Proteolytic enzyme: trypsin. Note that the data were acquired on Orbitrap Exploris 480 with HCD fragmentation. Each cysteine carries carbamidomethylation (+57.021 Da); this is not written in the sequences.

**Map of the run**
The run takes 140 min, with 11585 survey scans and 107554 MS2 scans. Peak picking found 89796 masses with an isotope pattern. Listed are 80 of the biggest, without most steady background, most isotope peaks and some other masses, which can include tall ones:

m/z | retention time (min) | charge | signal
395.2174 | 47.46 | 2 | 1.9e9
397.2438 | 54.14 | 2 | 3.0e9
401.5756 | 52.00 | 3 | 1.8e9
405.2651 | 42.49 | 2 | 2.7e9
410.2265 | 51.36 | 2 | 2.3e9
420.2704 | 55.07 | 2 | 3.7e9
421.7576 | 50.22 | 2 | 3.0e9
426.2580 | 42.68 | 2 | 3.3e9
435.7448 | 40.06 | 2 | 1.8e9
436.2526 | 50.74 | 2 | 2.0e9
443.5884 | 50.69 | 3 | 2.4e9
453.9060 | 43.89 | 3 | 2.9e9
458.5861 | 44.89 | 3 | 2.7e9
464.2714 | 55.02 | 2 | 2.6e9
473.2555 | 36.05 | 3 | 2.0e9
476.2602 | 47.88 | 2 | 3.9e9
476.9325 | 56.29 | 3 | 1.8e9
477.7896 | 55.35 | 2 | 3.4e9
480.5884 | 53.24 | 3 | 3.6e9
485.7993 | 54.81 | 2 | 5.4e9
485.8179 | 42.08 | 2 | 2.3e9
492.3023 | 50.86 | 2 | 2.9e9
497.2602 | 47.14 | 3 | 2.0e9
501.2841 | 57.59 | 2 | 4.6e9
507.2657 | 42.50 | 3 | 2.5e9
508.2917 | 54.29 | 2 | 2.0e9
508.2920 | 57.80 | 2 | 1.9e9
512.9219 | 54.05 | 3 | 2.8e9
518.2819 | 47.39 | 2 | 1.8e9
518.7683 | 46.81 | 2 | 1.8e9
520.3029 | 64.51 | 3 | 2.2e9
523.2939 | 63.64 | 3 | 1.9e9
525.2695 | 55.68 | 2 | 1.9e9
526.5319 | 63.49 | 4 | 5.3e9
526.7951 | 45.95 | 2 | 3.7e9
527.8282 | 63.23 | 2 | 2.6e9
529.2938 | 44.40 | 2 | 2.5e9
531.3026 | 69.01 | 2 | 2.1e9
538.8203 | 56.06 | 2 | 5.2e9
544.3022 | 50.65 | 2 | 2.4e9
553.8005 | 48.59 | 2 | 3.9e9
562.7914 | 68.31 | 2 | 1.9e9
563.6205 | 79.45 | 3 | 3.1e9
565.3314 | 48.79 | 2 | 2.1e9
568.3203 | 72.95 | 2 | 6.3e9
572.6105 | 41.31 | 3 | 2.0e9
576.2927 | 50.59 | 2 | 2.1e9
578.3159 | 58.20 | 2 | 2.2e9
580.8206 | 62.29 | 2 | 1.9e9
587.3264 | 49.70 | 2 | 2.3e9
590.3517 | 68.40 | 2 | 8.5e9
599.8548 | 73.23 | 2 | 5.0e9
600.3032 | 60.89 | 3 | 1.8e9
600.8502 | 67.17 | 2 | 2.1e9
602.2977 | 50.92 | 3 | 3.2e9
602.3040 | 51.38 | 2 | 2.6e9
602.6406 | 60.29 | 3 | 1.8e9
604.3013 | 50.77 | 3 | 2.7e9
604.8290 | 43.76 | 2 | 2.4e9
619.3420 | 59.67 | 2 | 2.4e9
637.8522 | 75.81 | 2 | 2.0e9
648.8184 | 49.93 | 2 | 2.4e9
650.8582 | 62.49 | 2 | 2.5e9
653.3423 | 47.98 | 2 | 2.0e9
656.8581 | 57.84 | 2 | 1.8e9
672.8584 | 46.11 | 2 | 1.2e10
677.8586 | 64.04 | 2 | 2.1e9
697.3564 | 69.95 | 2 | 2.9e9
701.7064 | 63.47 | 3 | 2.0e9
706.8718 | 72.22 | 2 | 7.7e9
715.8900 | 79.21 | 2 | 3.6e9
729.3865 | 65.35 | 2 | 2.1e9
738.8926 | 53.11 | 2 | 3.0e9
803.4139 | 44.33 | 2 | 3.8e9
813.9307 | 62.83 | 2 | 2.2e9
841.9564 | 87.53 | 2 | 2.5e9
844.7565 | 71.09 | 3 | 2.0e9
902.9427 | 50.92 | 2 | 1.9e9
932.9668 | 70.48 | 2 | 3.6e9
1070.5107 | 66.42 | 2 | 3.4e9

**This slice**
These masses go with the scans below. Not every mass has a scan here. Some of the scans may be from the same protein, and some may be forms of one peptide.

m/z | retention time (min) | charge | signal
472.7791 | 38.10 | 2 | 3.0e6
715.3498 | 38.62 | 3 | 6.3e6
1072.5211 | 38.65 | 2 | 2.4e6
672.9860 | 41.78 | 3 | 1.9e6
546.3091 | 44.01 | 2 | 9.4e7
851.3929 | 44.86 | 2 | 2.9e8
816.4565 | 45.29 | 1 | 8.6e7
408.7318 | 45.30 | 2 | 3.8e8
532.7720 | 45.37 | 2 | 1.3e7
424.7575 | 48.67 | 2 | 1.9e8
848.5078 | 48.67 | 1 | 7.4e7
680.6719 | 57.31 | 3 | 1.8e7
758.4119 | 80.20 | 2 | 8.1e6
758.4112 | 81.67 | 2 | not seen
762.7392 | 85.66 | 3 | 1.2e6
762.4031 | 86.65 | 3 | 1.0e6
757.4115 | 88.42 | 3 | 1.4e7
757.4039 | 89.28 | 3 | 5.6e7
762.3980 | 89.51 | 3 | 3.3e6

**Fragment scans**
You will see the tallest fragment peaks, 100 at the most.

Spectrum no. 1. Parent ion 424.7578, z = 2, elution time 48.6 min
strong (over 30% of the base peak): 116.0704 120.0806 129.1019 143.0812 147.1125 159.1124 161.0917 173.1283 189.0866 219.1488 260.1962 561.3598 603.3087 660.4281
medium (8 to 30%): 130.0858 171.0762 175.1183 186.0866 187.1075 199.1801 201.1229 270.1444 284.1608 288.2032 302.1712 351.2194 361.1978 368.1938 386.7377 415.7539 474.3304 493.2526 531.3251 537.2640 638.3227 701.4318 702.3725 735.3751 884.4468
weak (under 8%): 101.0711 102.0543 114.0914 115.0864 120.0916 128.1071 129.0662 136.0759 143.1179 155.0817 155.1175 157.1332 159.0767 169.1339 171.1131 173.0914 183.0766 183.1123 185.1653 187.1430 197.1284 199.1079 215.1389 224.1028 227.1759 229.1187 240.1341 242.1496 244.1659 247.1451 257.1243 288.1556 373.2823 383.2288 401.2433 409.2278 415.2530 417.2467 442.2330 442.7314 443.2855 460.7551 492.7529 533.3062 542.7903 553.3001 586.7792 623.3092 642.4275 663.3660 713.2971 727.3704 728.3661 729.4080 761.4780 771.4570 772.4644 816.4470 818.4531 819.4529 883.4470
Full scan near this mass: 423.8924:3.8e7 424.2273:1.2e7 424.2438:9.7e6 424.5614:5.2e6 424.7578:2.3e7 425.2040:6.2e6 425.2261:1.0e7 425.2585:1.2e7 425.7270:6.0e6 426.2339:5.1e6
Best candidate: STVSTILK
Match confidence: 99%
Other candidates: none found
Source protein: Chaperone protein ClpB (clpB, A0A3E4KXN7, Bacteroides intestinalis)
What each peak is: 147.1125 = y(1) | 260.1962 = y(2) | 373.2823 = y(3) | 474.3304 = y(4) | 561.3598 = y(5) | 660.4281 = y(6) | 761.4780 = y(7) | 189.0866 = b(2) | 288.1556 = b(3) | 129.1019 = y(1)-18 | 130.0858 = y(1)-17 | 171.0762 = b(2)-18 | 270.1444 = b(3)-18 | 161.0917 = a(2) | 415.7539 = precursor-18^2+ | 284.1608 = int(STI-18) | 302.1712 = int(STI) | 415.2530 = int(STIL)

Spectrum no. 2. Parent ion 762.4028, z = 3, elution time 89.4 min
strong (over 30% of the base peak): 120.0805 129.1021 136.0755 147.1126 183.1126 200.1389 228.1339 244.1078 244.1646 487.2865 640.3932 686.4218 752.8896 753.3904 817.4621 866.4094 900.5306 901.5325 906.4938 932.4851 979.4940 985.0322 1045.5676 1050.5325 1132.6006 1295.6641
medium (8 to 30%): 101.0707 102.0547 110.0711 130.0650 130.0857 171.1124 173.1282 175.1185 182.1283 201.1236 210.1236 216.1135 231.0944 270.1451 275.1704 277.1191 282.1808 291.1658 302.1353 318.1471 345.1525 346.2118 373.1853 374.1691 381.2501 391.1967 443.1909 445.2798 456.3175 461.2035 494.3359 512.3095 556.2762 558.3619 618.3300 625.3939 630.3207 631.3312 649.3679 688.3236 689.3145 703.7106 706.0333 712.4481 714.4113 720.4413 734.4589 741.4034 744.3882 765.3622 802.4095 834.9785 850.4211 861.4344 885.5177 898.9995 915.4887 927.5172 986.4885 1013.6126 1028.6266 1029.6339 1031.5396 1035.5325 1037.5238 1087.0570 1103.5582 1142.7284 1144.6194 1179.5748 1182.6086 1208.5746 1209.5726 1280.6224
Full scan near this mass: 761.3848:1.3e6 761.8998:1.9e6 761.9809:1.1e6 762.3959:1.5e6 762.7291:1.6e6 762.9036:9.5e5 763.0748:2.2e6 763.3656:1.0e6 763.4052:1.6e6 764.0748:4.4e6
Best candidate: LGM[+15.9949]NGQQIALVLDKQTDSLPK
Match confidence: 90%
Other candidates: none found
Source protein: Chaperone protein ClpB (clpB, A0A3E4KXN7, Bacteroides intestinalis)
What each peak is: 147.1126 = y(1) | 244.1646 = y(2) | 1031.5396 = y(9) | 1144.6194 = y(10) | 714.4113 = y(13)^2+ | 834.9785 = y(15)^2+ | 898.9995 = y(16)^2+ | 927.5172 = y(17)^2+ | 171.1124 = b(2) | 318.1471 = b(3) | 129.1021 = y(1)-18 | 130.0857 = y(1)-17 | 101.0707 = immonium Q
Apparently also in the isolation window: GWTEALTM[+15.9949]MPVGSK (2+, m/z 762.36): 244.1078 = b(2) | 291.1658 = y(3) | 345.1525 = b(3) | 487.2865 = y(5) | 618.3300 = y(6) | 765.3622 = y(7) | 866.4094 = y(8) | 979.4940 = y(9) | 1050.5325 = y(10) | 1179.5748 = y(11) | 1280.6224 = y(12)

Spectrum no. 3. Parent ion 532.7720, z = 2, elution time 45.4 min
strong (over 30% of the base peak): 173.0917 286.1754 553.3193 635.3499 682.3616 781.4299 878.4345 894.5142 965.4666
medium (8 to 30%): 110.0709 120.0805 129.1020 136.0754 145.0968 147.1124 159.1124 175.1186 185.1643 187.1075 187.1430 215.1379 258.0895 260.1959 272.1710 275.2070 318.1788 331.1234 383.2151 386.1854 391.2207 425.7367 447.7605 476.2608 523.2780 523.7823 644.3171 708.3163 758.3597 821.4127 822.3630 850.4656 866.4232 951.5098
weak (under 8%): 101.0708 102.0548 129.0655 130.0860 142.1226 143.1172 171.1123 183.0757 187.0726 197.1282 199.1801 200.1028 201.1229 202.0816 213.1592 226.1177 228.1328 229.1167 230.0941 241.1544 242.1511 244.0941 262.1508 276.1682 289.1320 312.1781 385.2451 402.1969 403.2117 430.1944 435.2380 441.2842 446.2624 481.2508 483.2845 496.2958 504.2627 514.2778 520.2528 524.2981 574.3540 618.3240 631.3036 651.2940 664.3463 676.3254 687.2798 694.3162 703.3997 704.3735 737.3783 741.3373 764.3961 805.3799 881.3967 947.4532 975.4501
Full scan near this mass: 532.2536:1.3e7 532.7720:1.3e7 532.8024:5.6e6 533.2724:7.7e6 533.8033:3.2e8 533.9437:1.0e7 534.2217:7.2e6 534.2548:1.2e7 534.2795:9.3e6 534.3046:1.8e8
Best candidate: VSGGEPYLSR
Match confidence: 99%
Other candidates: none found
Source protein: Chaperone protein ClpB (clpB, A0A3E4KXN7, Bacteroides intestinalis)
What each peak is: 175.1186 = y(1) | 262.1508 = y(2) | 635.3499 = y(5) | 318.1788 = y(5)^2+ | 764.3961 = y(6) | 821.4127 = y(7) | 878.4345 = y(8) | 965.4666 = y(9) | 187.1075 = b(2) | 430.1944 = b(5) | 618.3240 = y(5)-17 | 947.4532 = y(9)-18 | 226.1177 = b(3)-18 | 159.1124 = a(2) | 402.1969 = a(5) | 202.0816 = int(SGG) | 244.0941 = int(GGE) | 331.1234 = int(SGGE) | 102.0548 = immonium E | 136.0754 = immonium Y
Apparently also in the isolation window: AGLNGM[+15.9949]TMPR (2+, m/z 532.25): 129.0655 = b(2) | 242.1511 = b(3) | 272.1710 = y(2) | 403.2117 = y(3) | 504.2627 = y(4) | 651.2940 = y(5) | 708.3163 = y(6) | 822.3630 = y(7)

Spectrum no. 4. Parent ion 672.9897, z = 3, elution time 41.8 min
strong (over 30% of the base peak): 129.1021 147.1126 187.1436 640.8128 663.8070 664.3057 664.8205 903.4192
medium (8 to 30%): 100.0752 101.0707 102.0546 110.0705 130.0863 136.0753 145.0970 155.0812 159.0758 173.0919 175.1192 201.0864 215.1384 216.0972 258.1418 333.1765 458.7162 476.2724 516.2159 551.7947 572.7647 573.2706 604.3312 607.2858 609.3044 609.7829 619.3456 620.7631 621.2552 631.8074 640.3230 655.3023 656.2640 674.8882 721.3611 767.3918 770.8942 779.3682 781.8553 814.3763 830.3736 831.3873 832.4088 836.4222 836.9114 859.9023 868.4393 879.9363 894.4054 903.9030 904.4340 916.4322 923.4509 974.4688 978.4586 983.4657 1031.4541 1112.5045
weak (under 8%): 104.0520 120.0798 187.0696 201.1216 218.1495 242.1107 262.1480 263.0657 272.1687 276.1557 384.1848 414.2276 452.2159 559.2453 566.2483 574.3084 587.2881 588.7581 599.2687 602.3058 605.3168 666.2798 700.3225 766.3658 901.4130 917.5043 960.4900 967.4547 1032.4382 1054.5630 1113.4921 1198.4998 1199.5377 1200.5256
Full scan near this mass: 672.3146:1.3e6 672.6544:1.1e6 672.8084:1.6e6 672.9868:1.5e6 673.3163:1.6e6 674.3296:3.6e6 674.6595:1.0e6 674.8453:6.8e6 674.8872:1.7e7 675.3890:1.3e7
Best candidate: GEKVTSQSSEDTYQSLEK isolated at M+1
Match confidence: 99%
Other candidates: none found
Source protein: Chaperone protein ClpB (clpB, A0A3E4KXN7, Bacteroides intestinalis)
What each peak is: 147.1126 = y(1) | 276.1557 = y(2) | 476.2724 = y(4) | 604.3312 = y(5) | 767.3918 = y(6) | 868.4393 = y(7) | 983.4657 = y(8) | 1112.5045 = y(9) | 1199.5377 = y(10) | 187.0696 = b(2) | 414.2276 = b(4) | 258.1418 = b(5)^2+ | 602.3058 = b(6) | 904.4340 = b(9) | 129.1021 = y(1)-18 | 130.0863 = y(1)-17 | 566.2483 = b(11)-17^2+ | 159.0758 = a(2) | 101.0707 = immonium Q | 102.0546 = immonium E | 136.0753 = immonium Y

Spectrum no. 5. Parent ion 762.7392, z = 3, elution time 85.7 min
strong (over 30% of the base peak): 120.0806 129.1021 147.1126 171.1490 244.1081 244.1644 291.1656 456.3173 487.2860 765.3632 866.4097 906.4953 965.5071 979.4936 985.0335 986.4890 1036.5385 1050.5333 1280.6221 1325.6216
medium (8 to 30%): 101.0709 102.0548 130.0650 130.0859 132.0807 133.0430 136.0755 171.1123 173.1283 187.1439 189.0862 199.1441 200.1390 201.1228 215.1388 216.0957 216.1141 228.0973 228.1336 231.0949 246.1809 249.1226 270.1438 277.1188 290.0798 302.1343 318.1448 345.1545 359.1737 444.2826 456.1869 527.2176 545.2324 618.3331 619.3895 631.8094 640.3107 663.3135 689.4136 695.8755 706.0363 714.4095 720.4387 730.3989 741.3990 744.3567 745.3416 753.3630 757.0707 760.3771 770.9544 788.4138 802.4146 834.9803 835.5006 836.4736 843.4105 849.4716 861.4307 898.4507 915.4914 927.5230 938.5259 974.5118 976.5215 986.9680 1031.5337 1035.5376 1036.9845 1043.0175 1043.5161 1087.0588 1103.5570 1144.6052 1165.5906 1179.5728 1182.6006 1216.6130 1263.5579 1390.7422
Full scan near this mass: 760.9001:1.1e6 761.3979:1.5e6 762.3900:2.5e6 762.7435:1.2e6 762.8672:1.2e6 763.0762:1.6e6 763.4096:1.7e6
Against scan 2, this peptide measures about 1.01 Da heavier. Shared peaks include that scan's b(3), y(1), y(2), y(9), y(10), y(13)^2+, y(15)^2+ and y(17)^2+.
Best candidate: LGM[+15.9949]N[+0.9840]GQQIALVLDKQTDSLPK
Match confidence: 98%
Other candidates: none found
Source protein: Chaperone protein ClpB (clpB, A0A3E4KXN7, Bacteroides intestinalis)
What each peak is: 147.1126 = y(1) | 244.1644 = y(2) | 444.2826 = y(4) | 788.4138 = y(7) | 1031.5337 = y(9) | 1144.6052 = y(10) | 714.4095 = y(13)^2+ | 770.9544 = y(14)^2+ | 834.9803 = y(15)^2+ | 927.5230 = y(17)^2+ | 985.0335 = y(18)^2+ | 706.0363 = y(19)^3+ | 1087.0588 = y(20)^2+ | 171.1123 = b(2) | 318.1448 = b(3) | 1043.5161 = b(10) | 129.1021 = y(1)-18 | 130.0859 = y(1)-17 | 976.5215 = y(18)-17^2+ | 757.0707 = precursor-17^3+ | 101.0709 = immonium Q

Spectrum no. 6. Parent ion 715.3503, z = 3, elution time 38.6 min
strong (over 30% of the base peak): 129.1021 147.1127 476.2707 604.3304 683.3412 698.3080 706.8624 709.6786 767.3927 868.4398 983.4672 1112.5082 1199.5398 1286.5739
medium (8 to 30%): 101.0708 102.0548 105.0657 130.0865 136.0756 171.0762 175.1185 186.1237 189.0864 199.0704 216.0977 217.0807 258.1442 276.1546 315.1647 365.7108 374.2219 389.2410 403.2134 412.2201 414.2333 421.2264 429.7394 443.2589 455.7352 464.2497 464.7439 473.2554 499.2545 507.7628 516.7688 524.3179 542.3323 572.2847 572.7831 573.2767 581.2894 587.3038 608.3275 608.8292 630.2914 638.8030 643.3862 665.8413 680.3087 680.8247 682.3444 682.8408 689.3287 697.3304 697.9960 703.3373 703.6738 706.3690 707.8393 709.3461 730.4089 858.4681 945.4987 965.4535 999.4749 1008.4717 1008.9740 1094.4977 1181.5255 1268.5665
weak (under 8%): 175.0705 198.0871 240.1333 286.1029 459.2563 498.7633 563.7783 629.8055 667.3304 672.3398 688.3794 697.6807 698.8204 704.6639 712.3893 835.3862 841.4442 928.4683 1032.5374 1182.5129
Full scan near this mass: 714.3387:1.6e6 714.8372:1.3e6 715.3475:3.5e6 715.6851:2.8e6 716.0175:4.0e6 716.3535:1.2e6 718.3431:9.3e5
Best candidate: KGEKVTSQSSEDTYQSLEK
Match confidence: 99%
Other candidates: none found
Source protein: Chaperone protein ClpB (clpB, A0A3E4KXN7, Bacteroides intestinalis)
What each peak is: 147.1127 = y(1) | 276.1546 = y(2) | 389.2410 = y(3) | 476.2707 = y(4) | 604.3304 = y(5) | 767.3927 = y(6) | 868.4398 = y(7) | 983.4672 = y(8) | 1112.5082 = y(9) | 1199.5398 = y(10) | 1286.5739 = y(11) | 1008.4717 = y(18)^2+ | 186.1237 = b(2) | 315.1647 = b(3) | 443.2589 = b(4) | 542.3323 = b(5) | 730.4089 = b(7) | 365.7108 = b(7)^2+ | 858.4681 = b(8) | 429.7394 = b(8)^2+ | 945.4987 = b(9) | 473.2554 = b(9)^2+ | 1032.5374 = b(10) | 516.7688 = b(10)^2+ | 581.2894 = b(11)^2+ | 638.8030 = b(12)^2+ | 689.3287 = b(13)^2+ | 999.4749 = b(18)^2+ | 129.1021 = y(1)-18 | 130.0865 = y(1)-17 | 258.1442 = y(2)-18 | 587.3038 = y(5)-17 | 965.4535 = y(8)-18 | 1094.4977 = y(9)-18 | 1181.5255 = y(10)-18 | 1182.5129 = y(10)-17 | 1268.5665 = y(11)-18 | 698.8204 = y(12)-18^2+ | 524.3179 = b(5)-18 | 841.4442 = b(8)-17 | 421.2264 = b(8)-17^2+ | 928.4683 = b(9)-17 | 464.2497 = b(9)-18^2+ | 464.7439 = b(9)-17^2+ | 507.7628 = b(10)-18^2+ | 572.2847 = b(11)-18^2+ | 572.7831 = b(11)-17^2+ | 630.2914 = b(12)-17^2+ | 709.3461 = precursor-18^3+ | 709.6786 = precursor-17^3+ | 171.0762 = int(TS-18) | 175.0705 = int(SS) | 189.0864 = int(TS) | 198.0871 = int(SQ-18) | 199.0704 = int(SE-18) | 216.0977 = int(SQ) | 217.0807 = int(SE) | 414.2333 = int(GEKV) | 101.0708 = immonium Q | 102.0548 = immonium E | 136.0756 = immonium Y | 1008.9740 = y(18)^2+ isotope

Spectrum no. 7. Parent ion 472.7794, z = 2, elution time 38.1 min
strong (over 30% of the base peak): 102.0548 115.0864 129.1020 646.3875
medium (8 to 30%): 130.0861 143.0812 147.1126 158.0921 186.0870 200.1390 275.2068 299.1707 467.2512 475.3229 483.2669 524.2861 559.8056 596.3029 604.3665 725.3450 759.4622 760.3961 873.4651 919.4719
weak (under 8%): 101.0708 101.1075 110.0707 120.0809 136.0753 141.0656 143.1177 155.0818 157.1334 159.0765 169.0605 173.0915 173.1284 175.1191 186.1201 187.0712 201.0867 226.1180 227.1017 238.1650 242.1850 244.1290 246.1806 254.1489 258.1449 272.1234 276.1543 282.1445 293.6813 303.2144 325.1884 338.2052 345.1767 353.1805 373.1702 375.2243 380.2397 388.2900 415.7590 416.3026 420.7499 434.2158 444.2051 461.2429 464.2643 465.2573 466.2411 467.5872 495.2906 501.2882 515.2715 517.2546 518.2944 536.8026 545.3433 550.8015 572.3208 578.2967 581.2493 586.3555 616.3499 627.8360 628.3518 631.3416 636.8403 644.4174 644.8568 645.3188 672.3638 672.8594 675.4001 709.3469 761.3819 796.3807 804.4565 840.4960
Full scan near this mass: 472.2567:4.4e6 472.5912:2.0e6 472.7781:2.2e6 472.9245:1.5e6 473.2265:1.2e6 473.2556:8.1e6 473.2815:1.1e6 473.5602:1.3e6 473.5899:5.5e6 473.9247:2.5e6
Best candidate: NAITELRK
Match confidence: 99%
Other candidates: none found
Source protein: Chaperone protein ClpB (clpB, A0A3E4KXN7, Bacteroides intestinalis)
What each peak is: 147.1126 = y(1) | 303.2144 = y(2) | 416.3026 = y(3) | 545.3433 = y(4) | 646.3875 = y(5) | 759.4622 = y(6) | 380.2397 = y(6)^2+ | 415.7590 = y(7)^2+ | 186.0870 = b(2) | 299.1707 = b(3) | 129.1020 = y(1)-18 | 130.0861 = y(1)-17 | 169.0605 = b(2)-17 | 282.1445 = b(3)-17 | 158.0921 = a(2) | 464.2643 = precursor-17^2+ | 101.1075 = immonium K | 102.0548 = immonium E
Apparently also in the isolation window: EGLAKDEAESLKK (3+, m/z 473.26): 187.0712 = b(2) | 275.2068 = y(2) | 388.2900 = y(3) | 475.3229 = y(4) | 604.3665 = y(5) | 675.4001 = y(6) | 919.4719 = y(8)

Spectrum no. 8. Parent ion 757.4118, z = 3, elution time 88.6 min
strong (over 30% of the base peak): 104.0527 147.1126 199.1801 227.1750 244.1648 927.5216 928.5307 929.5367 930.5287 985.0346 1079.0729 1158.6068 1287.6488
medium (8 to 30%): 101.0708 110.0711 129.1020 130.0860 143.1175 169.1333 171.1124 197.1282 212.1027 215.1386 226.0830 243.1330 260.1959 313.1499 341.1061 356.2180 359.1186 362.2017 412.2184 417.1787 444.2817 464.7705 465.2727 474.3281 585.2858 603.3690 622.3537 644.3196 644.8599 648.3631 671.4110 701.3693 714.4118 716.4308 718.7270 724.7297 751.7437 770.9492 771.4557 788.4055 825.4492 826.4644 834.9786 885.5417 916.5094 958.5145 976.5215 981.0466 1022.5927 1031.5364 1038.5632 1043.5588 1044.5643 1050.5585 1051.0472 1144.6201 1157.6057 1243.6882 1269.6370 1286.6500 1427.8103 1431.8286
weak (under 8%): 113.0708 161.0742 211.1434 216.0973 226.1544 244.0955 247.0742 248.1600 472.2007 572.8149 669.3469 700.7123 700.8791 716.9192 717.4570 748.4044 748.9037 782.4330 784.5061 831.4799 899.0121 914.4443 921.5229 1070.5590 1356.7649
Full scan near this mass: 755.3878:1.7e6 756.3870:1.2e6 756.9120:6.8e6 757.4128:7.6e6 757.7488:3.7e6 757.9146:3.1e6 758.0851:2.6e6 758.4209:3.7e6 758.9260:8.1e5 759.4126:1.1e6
Compared with scan 5, the neutral mass is about 15.98 Da lighter. The peaks in common include that scan's y(7), y(9), y(10), y(13)^2+, y(14)^2+, y(15)^2+, y(17)^2+ and y(18)^2+. Shifted by that mass, divided by the ion's charge: that scan's y(20)^2+ to 1079.0729.
Best candidate: LGMN[+0.9840]GQQIALVLDKQTDSLPK
Match confidence: 99%
Other candidates: none found
Source protein: Chaperone protein ClpB (clpB, A0A3E4KXN7, Bacteroides intestinalis)
What each peak is: 147.1126 = y(1) | 244.1648 = y(2) | 444.2817 = y(4) | 788.4055 = y(7) | 916.5094 = y(8) | 1031.5364 = y(9) | 1144.6201 = y(10) | 572.8149 = y(10)^2+ | 1243.6882 = y(11) | 622.3537 = y(11)^2+ | 1356.7649 = y(12) | 1427.8103 = y(13) | 714.4118 = y(13)^2+ | 770.9492 = y(14)^2+ | 834.9786 = y(15)^2+ | 899.0121 = y(16)^2+ | 927.5216 = y(17)^2+ | 985.0346 = y(18)^2+ | 1050.5585 = y(19)^2+ | 1079.0729 = y(20)^2+ | 171.1124 = b(2) | 417.1787 = b(4) | 914.4443 = b(9) | 129.1020 = y(1)-18 | 130.0860 = y(1)-17 | 226.1544 = y(2)-18 | 826.4644 = y(15)-17^2+ | 976.5215 = y(18)-17^2+ | 1070.5590 = y(20)-17^2+ | 143.1175 = a(2) | 101.0708 = immonium Q | 104.0527 = immonium M | 771.4557 = y(14)^2+ isotope

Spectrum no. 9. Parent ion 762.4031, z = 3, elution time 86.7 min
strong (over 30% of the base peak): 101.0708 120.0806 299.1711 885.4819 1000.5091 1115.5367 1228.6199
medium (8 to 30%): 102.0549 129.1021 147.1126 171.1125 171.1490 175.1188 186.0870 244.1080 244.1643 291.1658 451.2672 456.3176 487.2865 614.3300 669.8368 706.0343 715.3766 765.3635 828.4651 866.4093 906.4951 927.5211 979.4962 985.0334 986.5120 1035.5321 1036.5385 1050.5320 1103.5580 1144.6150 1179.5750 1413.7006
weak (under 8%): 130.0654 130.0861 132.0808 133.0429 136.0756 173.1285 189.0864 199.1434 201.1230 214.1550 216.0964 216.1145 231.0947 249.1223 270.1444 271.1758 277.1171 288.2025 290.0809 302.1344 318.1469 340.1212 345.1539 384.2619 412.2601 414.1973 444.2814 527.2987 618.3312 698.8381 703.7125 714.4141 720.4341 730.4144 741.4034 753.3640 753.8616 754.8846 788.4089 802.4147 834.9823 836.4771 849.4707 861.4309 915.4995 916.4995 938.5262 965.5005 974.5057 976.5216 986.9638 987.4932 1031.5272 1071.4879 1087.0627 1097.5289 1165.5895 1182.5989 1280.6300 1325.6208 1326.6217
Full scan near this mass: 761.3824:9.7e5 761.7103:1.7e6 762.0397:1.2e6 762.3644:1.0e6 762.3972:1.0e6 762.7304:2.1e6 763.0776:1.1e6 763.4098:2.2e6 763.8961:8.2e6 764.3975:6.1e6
Same precursor as scan 2, but 3 min earlier. Recurring here: scan 2's b(3), y(1), y(2), y(9), y(10), y(13)^2+, y(15)^2+ and y(17)^2+.
Best candidate: LGM[+15.9949]NGQQIALVLDKQTDSLPK
Match confidence: 90%
Other candidates: none found
Source protein: Chaperone protein ClpB (clpB, A0A3E4KXN7, Bacteroides intestinalis)
What each peak is: 147.1126 = y(1) | 244.1643 = y(2) | 444.2814 = y(4) | 788.4089 = y(7) | 916.4995 = y(8) | 1031.5272 = y(9) | 1144.6150 = y(10) | 714.4141 = y(13)^2+ | 834.9823 = y(15)^2+ | 927.5211 = y(17)^2+ | 171.1125 = b(2) | 318.1469 = b(3) | 129.1021 = y(1)-18 | 130.0861 = y(1)-17 | 101.0708 = immonium Q
Apparently also in the isolation window: GWTEALTM[+15.9949]MPVGSK (2+, m/z 762.37): 244.1080 = b(2) | 291.1658 = y(3) | 345.1539 = b(3) | 487.2865 = y(5) | 765.3635 = y(7) | 866.4093 = y(8) | 979.4962 = y(9) | 1050.5320 = y(10) | 1179.5750 = y(11)

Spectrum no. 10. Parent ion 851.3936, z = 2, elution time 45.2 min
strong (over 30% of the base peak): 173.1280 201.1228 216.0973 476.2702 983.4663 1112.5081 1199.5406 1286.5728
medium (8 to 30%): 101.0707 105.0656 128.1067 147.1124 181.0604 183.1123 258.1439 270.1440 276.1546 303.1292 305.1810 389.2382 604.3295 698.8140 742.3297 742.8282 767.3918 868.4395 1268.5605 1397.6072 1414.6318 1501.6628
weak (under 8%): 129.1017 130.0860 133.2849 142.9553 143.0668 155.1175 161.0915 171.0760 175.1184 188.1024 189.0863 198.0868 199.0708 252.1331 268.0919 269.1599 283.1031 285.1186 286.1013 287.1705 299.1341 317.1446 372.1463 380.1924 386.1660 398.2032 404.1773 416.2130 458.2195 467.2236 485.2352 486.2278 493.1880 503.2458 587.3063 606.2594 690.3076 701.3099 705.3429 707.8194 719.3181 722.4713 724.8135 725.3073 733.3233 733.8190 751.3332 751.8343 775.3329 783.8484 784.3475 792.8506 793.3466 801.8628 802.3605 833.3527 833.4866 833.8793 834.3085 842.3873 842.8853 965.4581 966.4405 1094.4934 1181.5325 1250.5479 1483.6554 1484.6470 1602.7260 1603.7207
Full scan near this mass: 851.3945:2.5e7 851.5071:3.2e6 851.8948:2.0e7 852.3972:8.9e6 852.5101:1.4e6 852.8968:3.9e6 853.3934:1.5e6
Relative to scan 6, this peptide measures about 442.26 Da lighter. The peaks in common include scan 6's y(4), y(5), y(6), y(7), y(8), y(9), y(10) and y(11). Moved by the same mass: that scan's b(8) to 416.2130 (b(4) here), b(9) to 503.2458 (b(5) here).
Best candidate: VTSQSSEDTYQSLEK
Match confidence: 99%
Other candidates: none found
Source protein: Chaperone protein ClpB (clpB, A0A3E4KXN7, Bacteroides intestinalis)
What each peak is: 147.1124 = y(1) | 276.1546 = y(2) | 389.2382 = y(3) | 476.2702 = y(4) | 604.3295 = y(5) | 767.3918 = y(6) | 868.4395 = y(7) | 983.4663 = y(8) | 1112.5081 = y(9) | 1199.5406 = y(10) | 1286.5728 = y(11) | 1414.6318 = y(12) | 707.8194 = y(12)^2+ | 1501.6628 = y(13) | 751.3332 = y(13)^2+ | 801.8628 = y(14)^2+ | 201.1228 = b(2) | 416.2130 = b(4) | 503.2458 = b(5) | 719.3181 = b(7) | 129.1017 = y(1)-18 | 130.0860 = y(1)-17 | 258.1439 = y(2)-18 | 587.3063 = y(5)-17 | 965.4581 = y(8)-18 | 966.4405 = y(8)-17 | 1094.4934 = y(9)-18 | 1181.5325 = y(10)-18 | 1268.5605 = y(11)-18 | 1397.6072 = y(12)-17 | 698.8140 = y(12)-18^2+ | 1483.6554 = y(13)-18 | 1484.6470 = y(13)-17 | 742.3297 = y(13)-18^2+ | 742.8282 = y(13)-17^2+ | 792.8506 = y(14)-18^2+ | 793.3466 = y(14)-17^2+ | 183.1123 = b(2)-18 | 270.1440 = b(3)-18 | 398.2032 = b(4)-18 | 485.2352 = b(5)-18 | 701.3099 = b(7)-18 | 173.1280 = a(2) | 842.3873 = precursor-18^2+ | 842.8853 = precursor-17^2+ | 161.0915 = int(TS-28) | 171.0760 = int(TS-18) | 188.1024 = int(SQ-28) | 189.0863 = int(TS) | 198.0868 = int(SQ-18) | 216.0973 = int(SQ) | 285.1186 = int(SQS-18) | 299.1341 = int(TSQ-18) | 303.1292 = int(SQS) | 317.1446 = int(TSQ) | 404.1773 = int(TSQS) | 101.0707 = immonium Q | 751.8343 = y(13)^2+ isotope | 802.3605 = y(14)^2+ isotope

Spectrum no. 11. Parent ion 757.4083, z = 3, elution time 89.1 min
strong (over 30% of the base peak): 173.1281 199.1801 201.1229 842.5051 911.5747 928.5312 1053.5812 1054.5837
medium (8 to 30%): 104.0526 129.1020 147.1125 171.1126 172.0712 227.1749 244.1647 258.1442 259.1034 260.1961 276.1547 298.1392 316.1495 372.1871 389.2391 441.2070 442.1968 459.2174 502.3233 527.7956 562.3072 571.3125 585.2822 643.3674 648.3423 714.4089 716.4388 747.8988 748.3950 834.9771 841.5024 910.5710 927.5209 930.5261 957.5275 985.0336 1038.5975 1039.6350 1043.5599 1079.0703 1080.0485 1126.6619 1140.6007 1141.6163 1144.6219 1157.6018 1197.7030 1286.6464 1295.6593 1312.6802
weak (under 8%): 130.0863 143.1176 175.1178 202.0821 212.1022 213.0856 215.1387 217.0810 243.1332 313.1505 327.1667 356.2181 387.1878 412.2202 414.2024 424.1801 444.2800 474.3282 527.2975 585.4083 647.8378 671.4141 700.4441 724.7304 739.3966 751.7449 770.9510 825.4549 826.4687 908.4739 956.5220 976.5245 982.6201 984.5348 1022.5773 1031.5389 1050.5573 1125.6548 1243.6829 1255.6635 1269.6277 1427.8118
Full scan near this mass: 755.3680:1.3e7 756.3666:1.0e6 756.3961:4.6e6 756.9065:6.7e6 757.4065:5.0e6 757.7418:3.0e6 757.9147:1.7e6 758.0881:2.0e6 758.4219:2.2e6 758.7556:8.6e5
The same precursor as scan 8 and at about the same time. Shared peaks include that scan's y(13), y(13)^2+, y(14)^2+, y(15)^2+, y(17)^2+, y(18)^2+, y(19)^2+ and y(20)^2+.
Best candidate: LGMN[+0.9840]GQQIALVLDKQTDSLPK
Match confidence: 98%
Other candidates: none found
Source protein: Chaperone protein ClpB (clpB, A0A3E4KXN7, Bacteroides intestinalis)
What each peak is: 147.1125 = y(1) | 244.1647 = y(2) | 444.2800 = y(4) | 1031.5389 = y(9) | 1144.6219 = y(10) | 1243.6829 = y(11) | 1427.8118 = y(13) | 714.4089 = y(13)^2+ | 770.9510 = y(14)^2+ | 834.9771 = y(15)^2+ | 927.5209 = y(17)^2+ | 985.0336 = y(18)^2+ | 1050.5573 = y(19)^2+ | 1079.0703 = y(20)^2+ | 171.1126 = b(2) | 129.1020 = y(1)-18 | 130.0863 = y(1)-17 | 826.4687 = y(15)-17^2+ | 976.5245 = y(18)-17^2+ | 143.1176 = a(2) | 104.0526 = immonium M

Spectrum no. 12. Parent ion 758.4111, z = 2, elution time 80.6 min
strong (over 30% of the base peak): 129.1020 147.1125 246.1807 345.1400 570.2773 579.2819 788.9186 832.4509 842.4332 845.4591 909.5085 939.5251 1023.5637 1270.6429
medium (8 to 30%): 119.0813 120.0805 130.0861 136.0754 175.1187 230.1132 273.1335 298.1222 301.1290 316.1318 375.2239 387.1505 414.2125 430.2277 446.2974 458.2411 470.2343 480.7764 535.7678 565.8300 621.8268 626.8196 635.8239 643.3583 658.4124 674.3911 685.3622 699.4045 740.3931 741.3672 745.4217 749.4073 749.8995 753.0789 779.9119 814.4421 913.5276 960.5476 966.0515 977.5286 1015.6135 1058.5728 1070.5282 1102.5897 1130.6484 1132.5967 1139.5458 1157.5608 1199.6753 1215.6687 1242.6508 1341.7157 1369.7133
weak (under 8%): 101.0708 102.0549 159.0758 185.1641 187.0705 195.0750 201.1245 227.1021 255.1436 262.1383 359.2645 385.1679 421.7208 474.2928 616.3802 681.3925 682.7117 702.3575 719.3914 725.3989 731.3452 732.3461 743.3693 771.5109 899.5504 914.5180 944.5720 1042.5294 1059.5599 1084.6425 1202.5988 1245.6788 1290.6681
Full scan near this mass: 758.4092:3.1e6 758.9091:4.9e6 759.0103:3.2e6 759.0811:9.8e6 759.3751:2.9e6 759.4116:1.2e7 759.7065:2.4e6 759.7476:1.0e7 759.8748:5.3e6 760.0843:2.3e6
Best candidate: LGM[+15.9949]NGQQIALVLDK
Match confidence: 90%
Other candidates: none found
Source protein: Chaperone protein ClpB (clpB, A0A3E4KXN7, Bacteroides intestinalis)
What each peak is: 147.1125 = y(1) | 262.1383 = y(2) | 375.2239 = y(3) | 474.2928 = y(4) | 658.4124 = y(6) | 771.5109 = y(7) | 899.5504 = y(8) | 1084.6425 = y(10) | 1042.5294 = b(10) | 1369.7133 = b(13) | 129.1020 = y(1)-18 | 130.0861 = y(1)-17 | 1341.7157 = a(13) | 749.4073 = precursor-18^2+ | 749.8995 = precursor-17^2+ | 101.0708 = immonium Q
Apparently also in the isolation window: TQDIKLPSFDGLKSENIITR (3+, m/z 759.08): 175.1187 = y(1) | 230.1132 = b(2) | 345.1400 = b(3) | 616.3802 = y(5) | 699.4045 = b(6) | 745.4217 = y(6) | 832.4509 = y(7) | 960.5476 = y(8) | 1130.6484 = y(10) | 1202.5988 = b(11) | 1245.6788 = y(11)

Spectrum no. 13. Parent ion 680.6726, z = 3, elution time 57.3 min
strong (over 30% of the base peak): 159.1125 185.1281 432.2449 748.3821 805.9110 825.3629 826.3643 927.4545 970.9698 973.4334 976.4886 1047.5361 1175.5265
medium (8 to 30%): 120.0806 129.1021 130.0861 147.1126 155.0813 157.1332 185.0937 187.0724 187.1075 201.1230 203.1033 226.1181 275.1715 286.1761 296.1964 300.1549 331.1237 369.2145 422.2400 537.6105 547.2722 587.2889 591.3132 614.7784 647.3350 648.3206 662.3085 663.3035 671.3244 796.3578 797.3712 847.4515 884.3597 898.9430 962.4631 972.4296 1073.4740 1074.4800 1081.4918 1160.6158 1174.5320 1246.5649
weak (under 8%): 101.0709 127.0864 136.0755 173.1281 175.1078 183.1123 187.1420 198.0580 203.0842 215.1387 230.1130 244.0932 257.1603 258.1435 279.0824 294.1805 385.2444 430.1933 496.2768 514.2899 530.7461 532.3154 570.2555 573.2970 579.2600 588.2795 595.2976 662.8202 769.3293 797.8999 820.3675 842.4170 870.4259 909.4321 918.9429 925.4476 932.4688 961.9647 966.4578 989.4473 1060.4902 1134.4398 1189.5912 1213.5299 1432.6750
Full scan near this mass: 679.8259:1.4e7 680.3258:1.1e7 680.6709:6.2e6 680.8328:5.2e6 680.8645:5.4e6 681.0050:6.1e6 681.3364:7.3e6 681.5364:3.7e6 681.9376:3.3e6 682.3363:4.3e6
Compared with scan 3, the neutral mass is about 975.47 Da heavier. The peaks in common include scan 3's b(2) and b(5). Moved by the same mass, divided by the ion's charge: that scan's y(5)^2+ to 805.9110 (y(13)^2+ here).
Best candidate: VSGGEPYLSRETNEVFQK
Match confidence: 99%
Other candidates: none found
Source protein: Chaperone protein ClpB (clpB, A0A3E4KXN7, Bacteroides intestinalis)
What each peak is: 147.1126 = y(1) | 275.1715 = y(2) | 422.2400 = y(3) | 805.9110 = y(13)^2+ | 870.4259 = y(14)^2+ | 898.9430 = y(15)^2+ | 927.4545 = y(16)^2+ | 970.9698 = y(17)^2+ | 187.1075 = b(2) | 430.1933 = b(5) | 129.1021 = y(1)-18 | 130.0861 = y(1)-17 | 257.1603 = y(2)-18 | 258.1435 = y(2)-17 | 748.3821 = y(12)-18^2+ | 918.9429 = y(16)-17^2+ | 961.9647 = y(17)-18^2+ | 962.4631 = y(17)-17^2+ | 226.1181 = b(3)-18 | 159.1125 = a(2) | 244.0932 = int(GGE) | 331.1237 = int(SGGE) | 101.0709 = immonium Q | 120.0806 = immonium F | 136.0755 = immonium Y
Apparently also in the isolation window: IATTFYDDPTSK (2+, m/z 679.83): 185.1281 = b(2) | 286.1761 = b(3) | 432.2449 = y(4) | 547.2722 = y(5) | 825.3629 = y(7) | 972.4296 = y(8) | 1073.4740 = y(9) | 1174.5320 = y(10)

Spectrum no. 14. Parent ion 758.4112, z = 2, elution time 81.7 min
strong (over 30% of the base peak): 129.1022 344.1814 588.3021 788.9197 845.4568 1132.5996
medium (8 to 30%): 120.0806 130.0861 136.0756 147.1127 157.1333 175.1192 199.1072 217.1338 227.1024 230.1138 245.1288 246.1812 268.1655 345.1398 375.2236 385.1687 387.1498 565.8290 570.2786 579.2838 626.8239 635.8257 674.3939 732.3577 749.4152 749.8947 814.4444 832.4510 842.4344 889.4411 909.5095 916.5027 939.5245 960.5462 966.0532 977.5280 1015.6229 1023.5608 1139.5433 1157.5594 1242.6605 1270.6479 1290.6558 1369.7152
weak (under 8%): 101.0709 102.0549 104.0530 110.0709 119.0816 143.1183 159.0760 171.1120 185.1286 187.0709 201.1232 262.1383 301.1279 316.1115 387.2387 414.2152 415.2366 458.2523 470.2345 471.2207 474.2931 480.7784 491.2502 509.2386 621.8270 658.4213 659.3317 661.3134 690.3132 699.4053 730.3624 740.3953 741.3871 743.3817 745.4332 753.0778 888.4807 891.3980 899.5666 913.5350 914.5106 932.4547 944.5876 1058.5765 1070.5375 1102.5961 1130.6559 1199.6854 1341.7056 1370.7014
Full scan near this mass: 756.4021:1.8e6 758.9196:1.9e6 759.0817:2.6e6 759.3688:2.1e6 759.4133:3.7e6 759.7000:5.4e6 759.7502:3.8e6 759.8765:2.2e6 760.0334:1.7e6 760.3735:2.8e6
Same precursor as scan 12. The peaks in common include that scan's b(13), y(1), y(2), y(3), y(4), y(6) and y(8).
Best candidate: LGM[+15.9949]NGQQIALVLDK
Match confidence: 85%
Other candidates: something unlisted (prob. 15%)
Source protein: Chaperone protein ClpB (clpB, A0A3E4KXN7, Bacteroides intestinalis)
What each peak is: 147.1127 = y(1) | 262.1383 = y(2) | 375.2236 = y(3) | 474.2931 = y(4) | 658.4213 = y(6) | 899.5666 = y(8) | 171.1120 = b(2) | 1369.7152 = b(13) | 129.1022 = y(1)-18 | 130.0861 = y(1)-17 | 143.1183 = a(2) | 749.4152 = precursor-18^2+ | 749.8947 = precursor-17^2+ | 101.0709 = immonium Q | 104.0530 = immonium M
Apparently also in the isolation window: TQDIKLPSFDGLKSENIITR (3+, m/z 759.08): 175.1192 = y(1) | 230.1138 = b(2) | 345.1398 = b(3) | 699.4053 = b(6) | 832.4510 = y(7) | 960.5462 = y(8) | 1130.6559 = y(10)

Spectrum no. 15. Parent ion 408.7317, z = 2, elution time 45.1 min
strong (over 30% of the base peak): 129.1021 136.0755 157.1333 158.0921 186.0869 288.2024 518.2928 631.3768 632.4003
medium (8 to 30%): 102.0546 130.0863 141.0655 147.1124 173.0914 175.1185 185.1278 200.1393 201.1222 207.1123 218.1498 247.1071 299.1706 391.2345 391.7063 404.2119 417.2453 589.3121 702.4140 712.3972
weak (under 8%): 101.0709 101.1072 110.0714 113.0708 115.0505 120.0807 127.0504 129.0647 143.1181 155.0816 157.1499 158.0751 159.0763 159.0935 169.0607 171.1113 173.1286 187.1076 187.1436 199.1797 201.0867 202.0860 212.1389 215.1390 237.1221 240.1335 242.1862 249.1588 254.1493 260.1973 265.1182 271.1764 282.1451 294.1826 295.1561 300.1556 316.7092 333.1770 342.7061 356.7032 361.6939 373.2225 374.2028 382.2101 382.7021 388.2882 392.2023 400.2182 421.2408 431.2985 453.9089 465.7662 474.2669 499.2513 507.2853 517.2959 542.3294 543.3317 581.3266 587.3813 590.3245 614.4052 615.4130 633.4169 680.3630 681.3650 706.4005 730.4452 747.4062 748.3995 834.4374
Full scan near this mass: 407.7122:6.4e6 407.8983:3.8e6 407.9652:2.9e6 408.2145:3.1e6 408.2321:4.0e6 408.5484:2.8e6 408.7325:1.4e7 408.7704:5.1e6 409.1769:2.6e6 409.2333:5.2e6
Against scan 7, the neutral mass is about 128.10 Da lighter. Recurring here: that scan's b(2) and b(3). Moved by the same mass: scan 7's y(2) to 175.1185 (y(1) here), y(3) to 288.2024 (y(2) here), y(4) to 417.2453 (y(3) here), y(5) to 518.2928 (y(4) here), y(6) to 631.3768 (y(5) here).
Best candidate: NAITELR
Match confidence: 99%
Other candidates: none found
Source protein: Chaperone protein ClpB (clpB, A0A3E4KXN7, Bacteroides intestinalis)
What each peak is: 175.1185 = y(1) | 288.2024 = y(2) | 417.2453 = y(3) | 518.2928 = y(4) | 631.3768 = y(5) | 702.4140 = y(6) | 186.0869 = b(2) | 299.1706 = b(3) | 400.2182 = b(4) | 342.7061 = y(6)-18^2+ | 169.0607 = b(2)-17 | 282.1451 = b(3)-17 | 382.2101 = b(4)-18 | 158.0921 = a(2) | 271.1764 = a(3) | 102.0546 = immonium E | 159.0935 = a(2) isotope
Apparently also in the isolation window: KLATQYLADAK (3+, m/z 407.90): 147.1124 = y(1) | 218.1498 = y(2) | 242.1862 = b(2) | 333.1770 = y(3) | 404.2119 = y(4) | 517.2959 = y(5) | 542.3294 = b(5) | 680.3630 = y(6)

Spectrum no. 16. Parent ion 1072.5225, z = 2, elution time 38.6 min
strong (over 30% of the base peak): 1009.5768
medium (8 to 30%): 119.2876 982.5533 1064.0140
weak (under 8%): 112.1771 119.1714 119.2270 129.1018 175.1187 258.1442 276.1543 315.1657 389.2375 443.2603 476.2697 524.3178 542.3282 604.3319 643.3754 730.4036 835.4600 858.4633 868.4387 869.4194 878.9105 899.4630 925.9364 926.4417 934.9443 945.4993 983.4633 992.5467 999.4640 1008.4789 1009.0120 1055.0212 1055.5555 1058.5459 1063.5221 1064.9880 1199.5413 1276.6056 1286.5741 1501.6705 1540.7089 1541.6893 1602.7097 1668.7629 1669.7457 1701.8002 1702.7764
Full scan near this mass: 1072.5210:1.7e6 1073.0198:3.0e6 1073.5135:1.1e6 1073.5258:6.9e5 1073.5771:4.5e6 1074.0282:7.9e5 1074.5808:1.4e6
The same neutral mass as scan 6, at another charge and at about the same time. Recurring here: that scan's y(3), y(4), y(5), y(7), y(8), y(10), y(11) and y(18)^2+.
Best candidate: KGEKVTSQSSEDTYQSLEK
Match confidence: 99%
Other candidates: none found
Source protein: Chaperone protein ClpB (clpB, A0A3E4KXN7, Bacteroides intestinalis)
What each peak is: 276.1543 = y(2) | 389.2375 = y(3) | 476.2697 = y(4) | 604.3319 = y(5) | 868.4387 = y(7) | 983.4633 = y(8) | 1199.5413 = y(10) | 1286.5741 = y(11) | 1501.6705 = y(13) | 1602.7097 = y(14) | 1008.4789 = y(18)^2+ | 315.1657 = b(3) | 443.2603 = b(4) | 542.3282 = b(5) | 643.3754 = b(6) | 730.4036 = b(7) | 858.4633 = b(8) | 945.4993 = b(9) | 1276.6056 = b(12) | 1540.7089 = b(14) | 1668.7629 = b(15) | 934.9443 = b(17)^2+ | 999.4640 = b(18)^2+ | 129.1018 = y(1)-18 | 258.1442 = y(2)-18 | 524.3178 = b(5)-18 | 925.9364 = b(17)-18^2+ | 926.4417 = b(17)-17^2+ | 1063.5221 = precursor-18^2+ | 1064.0140 = precursor-17^2+

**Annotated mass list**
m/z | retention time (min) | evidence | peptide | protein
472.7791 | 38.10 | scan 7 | NAITELRK | clpB
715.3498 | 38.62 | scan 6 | KGEKVTSQSSEDTYQSLEK | clpB
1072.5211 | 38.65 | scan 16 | KGEKVTSQSSEDTYQSLEK | clpB
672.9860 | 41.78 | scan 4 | GEKVTSQSSEDTYQSLEK isolated at M+1 | clpB
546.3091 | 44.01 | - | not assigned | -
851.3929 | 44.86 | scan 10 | VTSQSSEDTYQSLEK | clpB
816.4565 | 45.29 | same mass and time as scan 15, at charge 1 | NAITELR | clpB
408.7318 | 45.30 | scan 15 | NAITELR | clpB
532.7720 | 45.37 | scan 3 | VSGGEPYLSR | clpB
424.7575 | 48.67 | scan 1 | STVSTILK | clpB
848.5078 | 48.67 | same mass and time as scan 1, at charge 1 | STVSTILK | clpB
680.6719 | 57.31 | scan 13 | VSGGEPYLSRETNEVFQK | clpB
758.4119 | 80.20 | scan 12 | LGM[+15.9949]NGQQIALVLDK | clpB
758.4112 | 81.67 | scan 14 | LGM[+15.9949]NGQQIALVLDK | clpB
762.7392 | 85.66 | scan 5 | LGM[+15.9949]N[+0.9840]GQQIALVLDKQTDSLPK | clpB
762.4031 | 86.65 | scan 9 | LGM[+15.9949]NGQQIALVLDKQTDSLPK | clpB
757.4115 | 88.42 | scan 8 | LGMN[+0.9840]GQQIALVLDKQTDSLPK | clpB
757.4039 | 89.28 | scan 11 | LGMN[+0.9840]GQQIALVLDKQTDSLPK | clpB
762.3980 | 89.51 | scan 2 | LGM[+15.9949]NGQQIALVLDKQTDSLPK | clpB

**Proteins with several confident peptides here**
- Scans 1, 2, 3, 4, 5, 6, 7, 8, 9, 10, 11, 12, 13, 14, 15 and 16: 10 peptides of Chaperone protein ClpB (clpB, A0A3E4KXN7, Bacteroides intestinalis). These scans cover residues 53-91, 118-125 and 136-161 of its 862 residues.